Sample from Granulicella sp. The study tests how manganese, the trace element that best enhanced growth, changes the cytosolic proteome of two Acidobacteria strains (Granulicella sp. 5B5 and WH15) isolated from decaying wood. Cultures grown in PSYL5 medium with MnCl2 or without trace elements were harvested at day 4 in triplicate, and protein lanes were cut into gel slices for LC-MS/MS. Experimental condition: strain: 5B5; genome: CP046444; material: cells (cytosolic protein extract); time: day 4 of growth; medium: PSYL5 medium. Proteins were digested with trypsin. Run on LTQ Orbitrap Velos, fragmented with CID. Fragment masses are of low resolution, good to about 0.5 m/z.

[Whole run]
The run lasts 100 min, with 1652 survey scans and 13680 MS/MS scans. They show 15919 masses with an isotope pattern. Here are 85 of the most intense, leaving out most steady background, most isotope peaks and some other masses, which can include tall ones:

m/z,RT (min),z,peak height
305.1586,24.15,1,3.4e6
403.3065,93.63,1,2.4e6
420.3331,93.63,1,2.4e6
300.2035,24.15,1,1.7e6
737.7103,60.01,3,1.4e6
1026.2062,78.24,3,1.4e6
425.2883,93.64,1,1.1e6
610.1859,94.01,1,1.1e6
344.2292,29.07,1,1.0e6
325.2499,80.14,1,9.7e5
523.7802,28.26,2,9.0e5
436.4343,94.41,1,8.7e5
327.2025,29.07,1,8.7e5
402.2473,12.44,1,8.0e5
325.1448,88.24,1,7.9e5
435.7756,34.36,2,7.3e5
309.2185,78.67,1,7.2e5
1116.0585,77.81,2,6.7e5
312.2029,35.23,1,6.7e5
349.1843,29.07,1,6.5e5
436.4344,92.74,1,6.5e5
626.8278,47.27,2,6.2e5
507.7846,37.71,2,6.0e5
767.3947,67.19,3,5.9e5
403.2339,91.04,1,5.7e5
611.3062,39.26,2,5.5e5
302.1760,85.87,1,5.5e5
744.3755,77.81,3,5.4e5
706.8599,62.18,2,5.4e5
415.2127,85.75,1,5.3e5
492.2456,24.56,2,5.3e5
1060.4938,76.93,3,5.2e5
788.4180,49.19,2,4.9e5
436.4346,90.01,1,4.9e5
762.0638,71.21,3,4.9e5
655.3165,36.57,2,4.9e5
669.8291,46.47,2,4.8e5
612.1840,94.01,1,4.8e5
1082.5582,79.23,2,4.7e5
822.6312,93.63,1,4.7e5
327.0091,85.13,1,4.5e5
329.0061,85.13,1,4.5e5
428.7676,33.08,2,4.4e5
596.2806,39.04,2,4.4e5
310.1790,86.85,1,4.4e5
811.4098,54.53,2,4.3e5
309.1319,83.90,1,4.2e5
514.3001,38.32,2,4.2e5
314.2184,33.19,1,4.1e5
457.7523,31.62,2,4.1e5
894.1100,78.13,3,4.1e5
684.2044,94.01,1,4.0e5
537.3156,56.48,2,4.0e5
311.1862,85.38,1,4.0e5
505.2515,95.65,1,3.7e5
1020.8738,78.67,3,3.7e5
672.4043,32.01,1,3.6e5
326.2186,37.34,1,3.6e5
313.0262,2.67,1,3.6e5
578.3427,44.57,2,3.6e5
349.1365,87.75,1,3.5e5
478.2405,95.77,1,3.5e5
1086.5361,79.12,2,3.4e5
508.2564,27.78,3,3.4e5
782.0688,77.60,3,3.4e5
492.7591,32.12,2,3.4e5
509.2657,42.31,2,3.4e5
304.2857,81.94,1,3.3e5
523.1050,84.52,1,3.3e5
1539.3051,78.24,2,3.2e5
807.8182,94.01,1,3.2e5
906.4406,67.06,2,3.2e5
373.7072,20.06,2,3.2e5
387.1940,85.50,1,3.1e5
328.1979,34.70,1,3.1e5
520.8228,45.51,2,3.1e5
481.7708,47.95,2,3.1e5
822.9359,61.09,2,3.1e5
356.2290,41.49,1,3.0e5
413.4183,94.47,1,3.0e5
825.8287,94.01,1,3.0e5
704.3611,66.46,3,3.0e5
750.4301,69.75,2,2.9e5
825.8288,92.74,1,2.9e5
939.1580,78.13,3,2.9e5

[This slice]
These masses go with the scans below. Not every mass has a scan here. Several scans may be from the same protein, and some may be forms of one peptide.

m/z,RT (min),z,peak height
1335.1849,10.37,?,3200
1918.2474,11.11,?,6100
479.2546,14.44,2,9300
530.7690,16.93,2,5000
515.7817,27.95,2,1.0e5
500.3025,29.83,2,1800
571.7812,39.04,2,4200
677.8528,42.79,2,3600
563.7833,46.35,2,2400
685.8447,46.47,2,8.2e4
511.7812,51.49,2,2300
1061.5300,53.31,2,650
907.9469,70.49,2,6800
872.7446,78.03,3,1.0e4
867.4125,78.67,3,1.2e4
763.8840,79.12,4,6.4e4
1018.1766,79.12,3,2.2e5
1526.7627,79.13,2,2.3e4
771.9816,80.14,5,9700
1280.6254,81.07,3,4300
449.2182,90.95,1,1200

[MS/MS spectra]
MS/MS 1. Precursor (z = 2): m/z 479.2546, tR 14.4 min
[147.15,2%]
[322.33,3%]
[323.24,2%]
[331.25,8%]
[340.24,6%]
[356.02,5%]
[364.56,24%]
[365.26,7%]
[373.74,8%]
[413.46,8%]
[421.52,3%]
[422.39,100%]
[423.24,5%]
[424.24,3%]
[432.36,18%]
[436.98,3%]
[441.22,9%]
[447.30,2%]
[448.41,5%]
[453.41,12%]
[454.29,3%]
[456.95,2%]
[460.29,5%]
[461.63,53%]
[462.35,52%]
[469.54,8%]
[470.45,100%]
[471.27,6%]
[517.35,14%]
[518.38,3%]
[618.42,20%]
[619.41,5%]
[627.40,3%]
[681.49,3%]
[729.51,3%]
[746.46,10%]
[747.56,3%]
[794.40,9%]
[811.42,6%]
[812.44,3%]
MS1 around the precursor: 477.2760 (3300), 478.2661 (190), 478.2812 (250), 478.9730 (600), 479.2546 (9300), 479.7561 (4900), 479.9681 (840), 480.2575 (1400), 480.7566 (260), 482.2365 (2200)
Peptide: NPQTGEAIK [99%]
Marked peaks:
ion	m/z
y_1+	147.15
y_3+	331.25
y_4+	460.29
y_5+	517.35
y_6+	618.42
y_7+	746.46
y_7++	373.74
y_8++	422.39
b_3+	340.24
b_4+	441.22
b_6+	627.40
b_8+	811.42
y_7-NH3+	729.51
b_3-H2O+	322.33
b_8-NH3+	794.40
precursor-H2O++	470.45
y_5+ isotope	518.38
y_6+ isotope	619.41
y_7+ isotope	747.56
b_8+ isotope	812.44

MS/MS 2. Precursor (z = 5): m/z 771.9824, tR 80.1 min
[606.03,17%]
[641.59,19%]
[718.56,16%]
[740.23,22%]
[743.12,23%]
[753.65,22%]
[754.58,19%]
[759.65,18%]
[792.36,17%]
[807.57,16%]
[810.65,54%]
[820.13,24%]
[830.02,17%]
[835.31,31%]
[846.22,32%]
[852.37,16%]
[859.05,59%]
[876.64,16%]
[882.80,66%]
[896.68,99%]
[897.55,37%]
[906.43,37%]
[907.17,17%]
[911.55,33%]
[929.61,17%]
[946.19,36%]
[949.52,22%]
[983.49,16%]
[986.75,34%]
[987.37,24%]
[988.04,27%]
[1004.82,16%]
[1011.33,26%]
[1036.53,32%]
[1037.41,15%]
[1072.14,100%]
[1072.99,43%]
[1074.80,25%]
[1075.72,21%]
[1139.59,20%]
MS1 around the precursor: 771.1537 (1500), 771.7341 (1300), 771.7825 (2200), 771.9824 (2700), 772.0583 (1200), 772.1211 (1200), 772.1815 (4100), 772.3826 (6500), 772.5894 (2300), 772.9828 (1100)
Peptide: NVQLSPELEEAAAQVQQEVTAAIEAEERELEQM[Oxidation]R picked at isotope +1 [75%]
Marked peaks:
ion	m/z
y_11++	718.56
y_13++	810.65
y_15++	896.68
y_16++	946.19
y_18++	1074.80
y_19+++	759.65
y_21+++	835.31
y_22+++	859.05
y_23+++	882.80
y_24+++	906.43
b_10+	1139.59

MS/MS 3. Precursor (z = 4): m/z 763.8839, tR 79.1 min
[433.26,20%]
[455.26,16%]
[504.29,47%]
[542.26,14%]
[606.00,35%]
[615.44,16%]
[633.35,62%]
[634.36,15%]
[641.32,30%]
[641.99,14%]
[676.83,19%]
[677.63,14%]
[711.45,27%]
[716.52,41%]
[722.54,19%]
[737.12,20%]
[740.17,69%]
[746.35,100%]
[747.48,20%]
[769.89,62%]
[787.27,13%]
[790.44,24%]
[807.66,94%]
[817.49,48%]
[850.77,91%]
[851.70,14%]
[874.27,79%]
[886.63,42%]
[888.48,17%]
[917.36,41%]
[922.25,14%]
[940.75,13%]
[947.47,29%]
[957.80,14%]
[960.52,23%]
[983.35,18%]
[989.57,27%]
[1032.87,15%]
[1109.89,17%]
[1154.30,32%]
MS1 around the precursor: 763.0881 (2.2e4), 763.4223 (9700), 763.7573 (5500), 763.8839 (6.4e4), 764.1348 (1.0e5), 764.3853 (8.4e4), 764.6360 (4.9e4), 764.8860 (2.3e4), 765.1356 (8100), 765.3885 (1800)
Peptide: NVQLSPELEEAAAQVQQEVTAAIEAEER [99%]
Marked peaks:
ion	m/z
y_3+	433.26
y_4+	504.29
y_5+	633.35
y_6+	746.35
y_7+	817.49
y_8+	888.48
y_9+	989.57
y_14++	787.27
y_15++	850.77
y_16++	886.63
y_17++	922.25
y_18++	957.80
b_4+	455.26
b_5+	542.26
b_15++	790.44
b_18++	983.35
b_19++	1032.87
b_22++	1154.30
y_5+ isotope	634.36
y_6+ isotope	747.48

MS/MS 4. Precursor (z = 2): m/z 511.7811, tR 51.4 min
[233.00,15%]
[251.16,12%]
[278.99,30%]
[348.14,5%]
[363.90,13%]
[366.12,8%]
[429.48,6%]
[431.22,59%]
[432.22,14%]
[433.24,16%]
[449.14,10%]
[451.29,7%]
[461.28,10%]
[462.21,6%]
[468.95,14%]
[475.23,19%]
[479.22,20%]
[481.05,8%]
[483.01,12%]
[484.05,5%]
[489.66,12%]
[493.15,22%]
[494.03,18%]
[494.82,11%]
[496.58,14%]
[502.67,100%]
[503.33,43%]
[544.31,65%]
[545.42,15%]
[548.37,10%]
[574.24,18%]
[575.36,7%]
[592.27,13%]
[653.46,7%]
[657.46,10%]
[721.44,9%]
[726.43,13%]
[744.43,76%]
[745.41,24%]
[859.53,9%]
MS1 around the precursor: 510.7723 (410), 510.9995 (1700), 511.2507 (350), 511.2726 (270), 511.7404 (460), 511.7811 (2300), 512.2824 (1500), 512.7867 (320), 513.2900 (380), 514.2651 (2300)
Peptide: YDSILGNLK [99%]
Marked peaks:
ion	m/z
y_4+	431.22
y_5+	544.31
y_6+	657.46
y_7+	744.43
y_8+	859.53
b_2+	278.99
b_3+	366.12
b_4+	479.22
b_5+	592.27
y_7-H2O+	726.43
b_3-H2O+	348.14
b_5-H2O+	574.24
a_2+	251.16
a_4+	451.29
precursor-H2O++	502.67
y_4+ isotope	432.22
y_5+ isotope	545.42
b_5-H2O+ isotope	575.36
y_7+ isotope	745.41

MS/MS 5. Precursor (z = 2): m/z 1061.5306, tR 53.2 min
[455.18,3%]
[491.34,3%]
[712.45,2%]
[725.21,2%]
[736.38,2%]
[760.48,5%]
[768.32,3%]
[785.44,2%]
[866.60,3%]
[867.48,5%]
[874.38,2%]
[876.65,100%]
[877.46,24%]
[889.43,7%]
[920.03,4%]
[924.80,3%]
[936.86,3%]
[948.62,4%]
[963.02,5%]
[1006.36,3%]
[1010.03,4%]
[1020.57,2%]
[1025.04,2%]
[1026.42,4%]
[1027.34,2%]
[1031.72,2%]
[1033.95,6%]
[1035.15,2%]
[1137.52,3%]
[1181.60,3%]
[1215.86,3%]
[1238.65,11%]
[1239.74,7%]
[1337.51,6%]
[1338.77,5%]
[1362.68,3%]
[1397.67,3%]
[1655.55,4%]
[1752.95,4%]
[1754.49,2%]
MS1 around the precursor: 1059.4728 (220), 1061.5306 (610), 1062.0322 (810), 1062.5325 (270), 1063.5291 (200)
Peptide: LIGSPPGYVGYEEGGQLTER [90%]
Marked peaks:
ion	m/z
y_7+	760.48
y_8+	889.43
y_10+	1181.60
y_11+	1238.65
y_16++	876.65
y_17++	920.03
y_18++	948.62
b_8+	785.44
b_13+	1362.68
b_9-H2O+	866.60
y_11+ isotope	1239.74

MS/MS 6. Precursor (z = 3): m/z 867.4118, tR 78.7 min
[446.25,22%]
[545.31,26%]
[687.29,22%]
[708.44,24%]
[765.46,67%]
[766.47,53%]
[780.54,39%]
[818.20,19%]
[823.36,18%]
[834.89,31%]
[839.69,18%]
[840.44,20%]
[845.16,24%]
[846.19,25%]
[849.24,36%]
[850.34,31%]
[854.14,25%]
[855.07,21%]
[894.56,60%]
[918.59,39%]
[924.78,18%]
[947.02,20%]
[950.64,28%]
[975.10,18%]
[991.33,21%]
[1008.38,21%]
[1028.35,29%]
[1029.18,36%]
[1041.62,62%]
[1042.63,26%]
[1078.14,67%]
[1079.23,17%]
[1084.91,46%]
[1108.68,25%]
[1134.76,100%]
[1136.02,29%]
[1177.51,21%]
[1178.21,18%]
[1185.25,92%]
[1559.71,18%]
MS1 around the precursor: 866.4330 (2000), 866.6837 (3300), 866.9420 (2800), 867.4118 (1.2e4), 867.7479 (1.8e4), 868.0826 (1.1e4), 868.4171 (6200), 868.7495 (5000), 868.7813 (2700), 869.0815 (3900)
Peptide: VM[Oxidation]EMLSEHTLEGWFEGYVLTGR [65%]; alternatively VMEM[Oxidation]LSEHTLEGWFEGYVLTGR [30%]
The doubt is over which residue is modified.
Marked peaks, assuming the first:
ion	m/z
y_4+	446.25
y_5+	545.31
y_6+	708.44
y_7+	765.46
y_8+	894.56
y_9+	1041.62
y_17++	991.33
y_20++	1177.51
y_21+++	834.89
b_12++	687.29
b_13+	1559.71
b_13++	780.54
b_14++	854.14
b_15++	918.59
b_16++	947.02
b_17++	1028.35
b_18++	1078.14
b_19++	1134.76
b_20++	1185.25
b_14-H2O++	845.16
y_9+ isotope	1042.63

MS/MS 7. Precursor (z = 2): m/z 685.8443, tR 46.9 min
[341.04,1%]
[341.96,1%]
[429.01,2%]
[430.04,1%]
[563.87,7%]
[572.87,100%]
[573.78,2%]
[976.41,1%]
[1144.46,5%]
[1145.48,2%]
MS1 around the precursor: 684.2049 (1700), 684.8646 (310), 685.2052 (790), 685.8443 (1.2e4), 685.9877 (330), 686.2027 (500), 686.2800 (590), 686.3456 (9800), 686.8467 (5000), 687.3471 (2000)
Peptide: LIPAGTGMEYYR [60%]
Marked peaks:
ion	m/z
y_8+	976.41
y_10+	1144.46
y_10++	572.87
y_10-H2O++	563.87
y_10+ isotope	1145.48

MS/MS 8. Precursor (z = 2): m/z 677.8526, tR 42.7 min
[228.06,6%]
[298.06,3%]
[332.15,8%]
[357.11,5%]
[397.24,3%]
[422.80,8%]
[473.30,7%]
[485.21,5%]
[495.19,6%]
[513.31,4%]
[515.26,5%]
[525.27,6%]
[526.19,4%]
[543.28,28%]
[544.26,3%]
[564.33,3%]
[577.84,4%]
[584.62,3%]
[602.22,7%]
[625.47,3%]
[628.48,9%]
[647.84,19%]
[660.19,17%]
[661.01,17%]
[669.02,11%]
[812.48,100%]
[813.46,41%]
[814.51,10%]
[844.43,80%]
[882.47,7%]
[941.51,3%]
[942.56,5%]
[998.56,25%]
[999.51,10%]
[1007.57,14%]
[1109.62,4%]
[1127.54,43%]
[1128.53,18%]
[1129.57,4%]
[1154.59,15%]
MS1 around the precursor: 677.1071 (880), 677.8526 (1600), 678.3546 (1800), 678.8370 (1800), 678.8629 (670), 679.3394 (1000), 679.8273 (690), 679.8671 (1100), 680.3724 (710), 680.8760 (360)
Peptide: VQEGEPLENALR [99%]
Marked peaks:
ion	m/z
y_4+	473.30
y_5+	602.22
y_7+	812.48
y_8+	941.51
y_9+	998.56
y_10+	1127.54
y_10++	564.33
y_11++	628.48
b_2+	228.06
b_3+	357.11
b_5+	543.28
b_8+	882.47
y_10-H2O+	1109.62
b_4-NH3+	397.24
b_5-H2O+	525.27
a_5+	515.26
precursor-H2O++	669.02
b_5+ isotope	544.26
y_7+ isotope	813.46
y_9+ isotope	999.51
y_10+ isotope	1128.53

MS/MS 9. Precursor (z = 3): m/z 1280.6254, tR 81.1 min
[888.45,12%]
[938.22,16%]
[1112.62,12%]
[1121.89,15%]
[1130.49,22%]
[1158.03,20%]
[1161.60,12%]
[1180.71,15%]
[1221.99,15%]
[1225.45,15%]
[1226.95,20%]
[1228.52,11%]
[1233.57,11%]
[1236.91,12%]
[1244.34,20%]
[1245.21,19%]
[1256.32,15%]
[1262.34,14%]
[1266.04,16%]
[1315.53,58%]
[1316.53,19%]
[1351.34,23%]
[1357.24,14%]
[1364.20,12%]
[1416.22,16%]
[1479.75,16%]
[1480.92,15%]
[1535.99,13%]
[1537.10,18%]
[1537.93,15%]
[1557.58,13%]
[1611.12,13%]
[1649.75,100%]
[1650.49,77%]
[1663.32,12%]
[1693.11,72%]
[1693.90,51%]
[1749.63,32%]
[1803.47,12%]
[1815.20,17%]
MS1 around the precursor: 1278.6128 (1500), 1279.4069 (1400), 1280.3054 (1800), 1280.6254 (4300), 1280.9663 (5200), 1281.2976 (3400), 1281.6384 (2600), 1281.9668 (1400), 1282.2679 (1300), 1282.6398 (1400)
Peptide: NVQLSPELEEAAAQVQQ[Deamidated]EVTAAIEAEERELEQMR [25%]; alternatively NVQLSPELEEAAAQ[Deamidated]VQQEVTAAIEAEERELEQMR [20%]; alternatively NVQLSPELEEAAAQVQ[Deamidated]QEVTAAIEAEERELEQMR [20%]; alternatively NVQLSPELEEAAAQVQQEVTAAIEAEERELEQ[Deamidated]MR [5%]
The doubt is over which residue is modified.
Marked peaks, assuming the first:
ion	m/z
y_15++	888.45
y_20++	1180.71
y_23++	1315.53
y_24++	1351.34
y_27++	1537.10
y_29++	1649.75
y_30++	1693.11
y_31++	1749.63
y_16++ or y_25-H2O+++	938.22

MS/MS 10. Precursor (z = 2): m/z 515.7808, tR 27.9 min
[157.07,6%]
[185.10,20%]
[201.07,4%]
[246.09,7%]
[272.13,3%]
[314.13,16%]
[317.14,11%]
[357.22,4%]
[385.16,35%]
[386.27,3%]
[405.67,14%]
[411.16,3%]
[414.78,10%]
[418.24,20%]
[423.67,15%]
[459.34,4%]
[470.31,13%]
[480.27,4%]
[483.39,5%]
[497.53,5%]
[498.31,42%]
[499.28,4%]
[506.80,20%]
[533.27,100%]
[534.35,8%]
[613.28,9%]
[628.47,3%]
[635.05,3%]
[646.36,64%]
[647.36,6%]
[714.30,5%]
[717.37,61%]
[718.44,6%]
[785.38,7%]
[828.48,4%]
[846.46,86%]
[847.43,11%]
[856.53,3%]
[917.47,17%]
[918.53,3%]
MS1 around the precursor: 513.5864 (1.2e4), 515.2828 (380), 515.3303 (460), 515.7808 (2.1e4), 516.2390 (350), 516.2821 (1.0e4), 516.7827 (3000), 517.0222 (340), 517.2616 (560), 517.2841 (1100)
Peptide: LASLLDENR [99%]
Marked peaks:
ion	m/z
y_3+	418.24
y_4+	533.27
y_5+	646.36
y_7+	846.46
y_7++	423.67
y_8+	917.47
y_8++	459.34
b_2+	185.10
b_4+	385.16
b_5+	498.31
b_6+	613.28
b_8+	856.53
y_7-H2O++	414.78
b_5-H2O+	480.27
a_4+	357.22
a_5+	470.31
a_7+	714.30
precursor-H2O++	506.80
b_4+ isotope	386.27
b_5+ isotope	499.28
y_4+ isotope	534.35
y_5+ isotope	647.36
y_7+ isotope	847.43
y_8+ isotope	918.53

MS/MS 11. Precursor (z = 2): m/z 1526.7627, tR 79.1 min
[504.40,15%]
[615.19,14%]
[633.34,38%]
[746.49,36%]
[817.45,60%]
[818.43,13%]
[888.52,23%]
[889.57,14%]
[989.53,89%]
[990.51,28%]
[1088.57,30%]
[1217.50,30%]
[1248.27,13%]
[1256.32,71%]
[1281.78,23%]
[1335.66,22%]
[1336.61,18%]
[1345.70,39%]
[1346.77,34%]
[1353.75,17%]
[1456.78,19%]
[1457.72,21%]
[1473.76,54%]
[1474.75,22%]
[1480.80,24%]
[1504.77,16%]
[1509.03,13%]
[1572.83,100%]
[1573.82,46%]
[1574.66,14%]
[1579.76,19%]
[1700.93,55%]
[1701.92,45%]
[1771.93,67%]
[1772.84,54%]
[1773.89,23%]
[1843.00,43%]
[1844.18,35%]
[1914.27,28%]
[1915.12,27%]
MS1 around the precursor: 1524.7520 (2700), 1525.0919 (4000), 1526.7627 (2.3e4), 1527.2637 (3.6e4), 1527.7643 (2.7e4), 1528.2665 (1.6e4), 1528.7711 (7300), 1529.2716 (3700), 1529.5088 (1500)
The same neutral mass as scan 3, in a different charge state and at about the same time. The peaks in common include that scan's y_4+, y_5+, y_6+, y_7+, y_8+ and y_9+.
Peptide: NVQLSPELEEAAAQVQQEVTAAIEAEER [99%]
Marked peaks:
ion	m/z
y_4+	504.40
y_5+	633.34
y_6+	746.49
y_7+	817.45
y_8+	888.52
y_9+	989.53
y_10+	1088.57
y_11+	1217.50
y_12+	1345.70
y_13+	1473.76
y_14+	1572.83
y_15+	1700.93
y_16+	1771.93
y_17+	1843.00
y_23++	1256.32
b_12+	1281.78
b_14+	1480.80
b_15+	1579.76
y_13-NH3+	1456.78
b_13-NH3+	1335.66
y_7+ isotope	818.43
y_8+ isotope	889.57
y_9+ isotope	990.51
b_13-NH3+ isotope	1336.61
y_12+ isotope	1346.77
y_13-NH3+ isotope	1457.72
y_13+ isotope	1474.75
y_14+ isotope	1573.82
y_15+ isotope	1701.92
y_16+ isotope	1772.84
y_17+ isotope	1844.18

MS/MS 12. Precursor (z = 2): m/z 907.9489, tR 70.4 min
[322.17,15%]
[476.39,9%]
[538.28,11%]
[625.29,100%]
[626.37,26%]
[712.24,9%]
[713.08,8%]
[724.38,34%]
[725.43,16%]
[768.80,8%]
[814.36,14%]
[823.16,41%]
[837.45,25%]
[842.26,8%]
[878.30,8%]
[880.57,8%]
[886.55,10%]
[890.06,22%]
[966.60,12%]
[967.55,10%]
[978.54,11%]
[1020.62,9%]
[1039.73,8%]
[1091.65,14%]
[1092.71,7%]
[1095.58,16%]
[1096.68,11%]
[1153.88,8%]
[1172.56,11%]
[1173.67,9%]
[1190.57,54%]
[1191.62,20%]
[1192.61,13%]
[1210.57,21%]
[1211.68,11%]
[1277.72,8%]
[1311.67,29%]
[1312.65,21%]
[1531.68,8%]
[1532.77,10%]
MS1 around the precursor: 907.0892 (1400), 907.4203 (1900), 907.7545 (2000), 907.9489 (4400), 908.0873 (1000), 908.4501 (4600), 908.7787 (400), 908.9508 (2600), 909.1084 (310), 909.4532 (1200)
Peptide: GILGYTDEELVSTDFR [99%]
Marked peaks:
ion	m/z
y_2+	322.17
y_4+	538.28
y_5+	625.29
y_6+	724.38
y_7+	837.45
y_8+	966.60
y_9+	1095.58
y_10+	1210.57
y_11+	1311.67
y_13+	1531.68
y_14++	823.16
b_9+	978.54
b_10+	1091.65
b_11+	1190.57
b_12+	1277.72
b_11-H2O+	1172.56
a_5+	476.39
y_5+ isotope	626.37
y_6+ isotope	725.43
b_10+ isotope	1092.71
y_9+ isotope	1096.68
b_11-H2O+ isotope	1173.67
b_11+ isotope	1191.62
y_10+ isotope	1211.68
y_11+ isotope	1312.65

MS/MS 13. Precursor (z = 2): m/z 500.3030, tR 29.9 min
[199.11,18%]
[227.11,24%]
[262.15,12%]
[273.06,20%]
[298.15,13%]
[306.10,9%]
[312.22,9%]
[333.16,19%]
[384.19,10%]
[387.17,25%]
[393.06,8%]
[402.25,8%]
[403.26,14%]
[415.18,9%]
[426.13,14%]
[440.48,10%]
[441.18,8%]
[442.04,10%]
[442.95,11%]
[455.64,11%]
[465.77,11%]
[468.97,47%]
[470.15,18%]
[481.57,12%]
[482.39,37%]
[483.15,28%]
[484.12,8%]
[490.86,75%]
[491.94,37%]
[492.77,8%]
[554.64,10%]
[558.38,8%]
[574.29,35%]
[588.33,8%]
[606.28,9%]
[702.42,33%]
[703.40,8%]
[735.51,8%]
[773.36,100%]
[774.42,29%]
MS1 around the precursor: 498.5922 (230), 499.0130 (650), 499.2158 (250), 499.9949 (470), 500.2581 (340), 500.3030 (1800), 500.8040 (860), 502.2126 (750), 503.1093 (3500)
Peptide: ILAQAGIASR [99%]
Marked peaks:
ion	m/z
y_2+	262.15
y_3+	333.16
y_6+	574.29
y_7+	702.42
y_8+	773.36
y_8++	387.17
b_2+	227.11
b_3+	298.15
b_4+	426.13
a_2+	199.11
precursor-H2O++	490.86
y_7+ isotope	703.40
y_8+ isotope	774.42

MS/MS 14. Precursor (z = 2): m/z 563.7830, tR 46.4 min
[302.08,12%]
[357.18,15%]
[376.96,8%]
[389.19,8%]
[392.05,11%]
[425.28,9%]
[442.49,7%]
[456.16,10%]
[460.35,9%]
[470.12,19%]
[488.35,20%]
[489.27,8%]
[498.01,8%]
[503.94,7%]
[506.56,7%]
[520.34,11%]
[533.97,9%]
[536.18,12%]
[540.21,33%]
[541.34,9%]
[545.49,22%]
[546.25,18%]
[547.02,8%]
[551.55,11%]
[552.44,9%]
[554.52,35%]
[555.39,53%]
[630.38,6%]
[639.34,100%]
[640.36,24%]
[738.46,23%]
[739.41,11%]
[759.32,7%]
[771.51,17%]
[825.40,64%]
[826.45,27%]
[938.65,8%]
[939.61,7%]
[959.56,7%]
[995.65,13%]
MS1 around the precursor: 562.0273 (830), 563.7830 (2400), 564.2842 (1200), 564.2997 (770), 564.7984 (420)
Peptide: MGISVVDSYR [99%]
Marked peaks:
ion	m/z
y_3+	425.28
y_4+	540.21
y_5+	639.34
y_6+	738.46
y_7+	825.40
y_8+	938.65
y_9+	995.65
b_3+	302.08
b_4+	389.19
b_5+	488.35
b_8-H2O+	771.51
y_8++ or b_5-H2O+	470.12
precursor-H2O++	554.52
b_5+ isotope	489.27
y_4+ isotope	541.34
y_5+ isotope	640.36
y_6+ isotope	739.41
y_7+ isotope	826.45

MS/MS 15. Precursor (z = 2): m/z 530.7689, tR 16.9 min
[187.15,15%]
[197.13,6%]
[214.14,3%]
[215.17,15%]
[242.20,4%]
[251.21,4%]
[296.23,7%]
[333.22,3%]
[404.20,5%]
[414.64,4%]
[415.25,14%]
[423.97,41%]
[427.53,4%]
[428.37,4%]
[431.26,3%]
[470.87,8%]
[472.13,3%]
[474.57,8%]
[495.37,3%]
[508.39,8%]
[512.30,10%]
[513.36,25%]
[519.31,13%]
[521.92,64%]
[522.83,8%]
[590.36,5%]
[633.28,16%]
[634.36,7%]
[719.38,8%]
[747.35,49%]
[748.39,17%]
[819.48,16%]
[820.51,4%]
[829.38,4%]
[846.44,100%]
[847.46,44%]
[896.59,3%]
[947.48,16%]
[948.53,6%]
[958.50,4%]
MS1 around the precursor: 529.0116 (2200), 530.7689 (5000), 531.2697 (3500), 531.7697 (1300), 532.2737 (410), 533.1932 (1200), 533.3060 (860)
Peptide: ITVNNDDAAK [99%]
Marked peaks:
ion	m/z
y_4+	404.20
y_5+	519.31
y_6+	633.28
y_7+	747.35
y_8+	846.44
y_8++	423.97
y_9+	947.48
y_9++	474.57
b_2+	215.17
b_4+	428.37
y_5-H2O++	251.21
y_8-NH3+	829.38
b_2-H2O+	197.13
b_3-H2O+	296.23
b_9-H2O+	896.59
a_2+	187.15
precursor-H2O++	521.92
y_6+ isotope	634.36
y_7+ isotope	748.39
y_8+ isotope	847.46
y_9+ isotope	948.53

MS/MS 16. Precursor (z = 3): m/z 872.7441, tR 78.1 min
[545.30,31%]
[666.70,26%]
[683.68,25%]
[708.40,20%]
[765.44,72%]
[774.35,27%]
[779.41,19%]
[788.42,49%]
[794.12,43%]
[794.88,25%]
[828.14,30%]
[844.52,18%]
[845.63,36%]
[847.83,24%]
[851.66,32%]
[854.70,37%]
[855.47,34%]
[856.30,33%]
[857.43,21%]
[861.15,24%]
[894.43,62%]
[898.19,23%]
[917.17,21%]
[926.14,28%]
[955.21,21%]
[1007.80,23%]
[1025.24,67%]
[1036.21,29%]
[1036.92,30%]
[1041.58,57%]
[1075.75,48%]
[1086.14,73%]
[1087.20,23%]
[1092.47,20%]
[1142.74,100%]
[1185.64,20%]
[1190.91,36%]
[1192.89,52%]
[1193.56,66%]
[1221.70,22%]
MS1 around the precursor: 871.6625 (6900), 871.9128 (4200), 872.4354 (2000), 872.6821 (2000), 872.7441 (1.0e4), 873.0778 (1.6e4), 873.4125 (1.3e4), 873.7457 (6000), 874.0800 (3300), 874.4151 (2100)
Peptide: VM[Oxidation]EM[Oxidation]LSEHTLEGWFEGYVLTGR [80%]; alternatively VMEM[Oxidation]LSEH[Oxidation]TLEGWFEGYVLTGR [10%]
The doubt is over which residue is modified.
Marked peaks, assuming the first:
ion	m/z
y_5+	545.30
y_6+	708.40
y_7+	765.44
y_8+	894.43
y_9+	1041.58
b_11++	666.70
b_13++	788.42
b_16++	955.21
b_17++	1036.92
b_18++	1086.14
b_19++	1142.74
b_20++	1192.89
b_21++	1221.70
b_13-H2O++	779.41
y_20++ or b_10-H2O+	1185.64

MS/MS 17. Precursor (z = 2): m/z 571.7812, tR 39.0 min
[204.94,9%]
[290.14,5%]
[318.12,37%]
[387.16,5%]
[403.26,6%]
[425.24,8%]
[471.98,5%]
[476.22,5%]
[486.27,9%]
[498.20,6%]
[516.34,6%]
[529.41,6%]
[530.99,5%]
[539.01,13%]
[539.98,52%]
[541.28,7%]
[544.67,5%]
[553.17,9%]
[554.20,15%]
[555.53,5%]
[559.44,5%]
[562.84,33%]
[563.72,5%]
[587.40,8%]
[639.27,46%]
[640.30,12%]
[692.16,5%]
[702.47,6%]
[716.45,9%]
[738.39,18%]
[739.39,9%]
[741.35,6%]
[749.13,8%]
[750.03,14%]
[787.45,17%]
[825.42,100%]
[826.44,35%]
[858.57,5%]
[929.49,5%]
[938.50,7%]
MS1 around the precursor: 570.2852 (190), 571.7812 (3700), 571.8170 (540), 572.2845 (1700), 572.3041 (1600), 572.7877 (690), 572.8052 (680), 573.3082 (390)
Compared with scan 14, the neutral mass is about 16.00 Da heavier. The peaks in common include that scan's y_3+, y_5+, y_6+, y_7+ and y_8+. Moved by the same mass: that scan's b_3+ to 318.12.
Peptide: M[Oxidation]GISVVDSYR [99%]
Marked peaks:
ion	m/z
y_3+	425.24
y_5+	639.27
y_6+	738.39
y_7+	825.42
y_8+	938.50
y_9++	498.20
b_2+	204.94
b_3+	318.12
b_4-H2O+	387.16
b_5-H2O+	486.27
b_8-H2O+	787.45
a_3+	290.14
a_5+	476.22
precursor-H2O++	562.84
y_5+ isotope	640.30
y_6+ isotope	739.39
y_7+ isotope	826.44

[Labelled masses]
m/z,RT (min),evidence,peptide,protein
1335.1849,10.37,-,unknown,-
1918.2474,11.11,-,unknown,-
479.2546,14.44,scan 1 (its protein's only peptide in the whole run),NPQTGEAIK,Viral histone-like protein (A0A7W7ZKA3) (rests on one peptide)
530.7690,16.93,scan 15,ITVNNDDAAK,a variant or close relative of ispG
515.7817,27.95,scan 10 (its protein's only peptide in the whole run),LASLLDENR,Chromosome (Plasmid) partitioning protein ParB (A0A4Q0SWB5) (rests on one peptide)
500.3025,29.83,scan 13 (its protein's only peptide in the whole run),ILAQAGIASR,Pseudouridine synthase (A0A4Q0TAW9) (rests on one peptide)
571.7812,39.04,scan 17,M[Oxidation]GISVVDSYR,Glutamate synthase (NADPH/NADH) large chain (A0A7W8E3S9)
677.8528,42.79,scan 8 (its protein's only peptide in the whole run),VQEGEPLENALR,rpsU (rests on one peptide)
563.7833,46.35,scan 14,MGISVVDSYR,Glutamate synthase (NADPH/NADH) large chain (A0A7W8E3S9)
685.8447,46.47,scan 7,LIPAGTGMEYYR (uncertain),"rpoC, if the peptide is right"
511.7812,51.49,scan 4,YDSILGNLK,Glyceraldehyde-3-phosphate dehydrogenase (A0A7W8E1V6)
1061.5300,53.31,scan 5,LIGSPPGYVGYEEGGQLTER,a variant or close relative of clpB
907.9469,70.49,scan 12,GILGYTDEELVSTDFR,Glyceraldehyde-3-phosphate dehydrogenase (A0A7W8E1V6)
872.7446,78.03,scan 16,VM[Oxidation]EM[Oxidation]LSEHTLEGWFEGYVLTGR (site uncertain),a variant or close relative of Probable phosphoketolase (A0A7W7ZF74)
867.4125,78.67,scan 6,VM[Oxidation]EMLSEHTLEGWFEGYVLTGR (site uncertain),a variant or close relative of Probable phosphoketolase (A0A7W7ZF74)
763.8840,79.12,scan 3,NVQLSPELEEAAAQVQQEVTAAIEAEER,rpoC
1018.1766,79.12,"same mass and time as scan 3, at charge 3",NVQLSPELEEAAAQVQQEVTAAIEAEER,rpoC
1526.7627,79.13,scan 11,NVQLSPELEEAAAQVQQEVTAAIEAEER,rpoC
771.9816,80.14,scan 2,NVQLSPELEEAAAQVQQEVTAAIEAEERELEQM[Oxidation]R picked at isotope +1 (uncertain),"rpoC, if the peptide is right"
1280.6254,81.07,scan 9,NVQLSPELEEAAAQVQQ[Deamidated]EVTAAIEAEERELEQMR (only a guess),"rpoC, if the peptide is right"
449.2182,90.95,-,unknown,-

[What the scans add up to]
- Scans 4 and 12: 2 peptides of Glyceraldehyde-3-phosphate dehydrogenase (HDF16_000365, A0A7W8E1V6, Granulicella aggregans). These scans cover residues 47-55 and 271-286 of its 335 residues.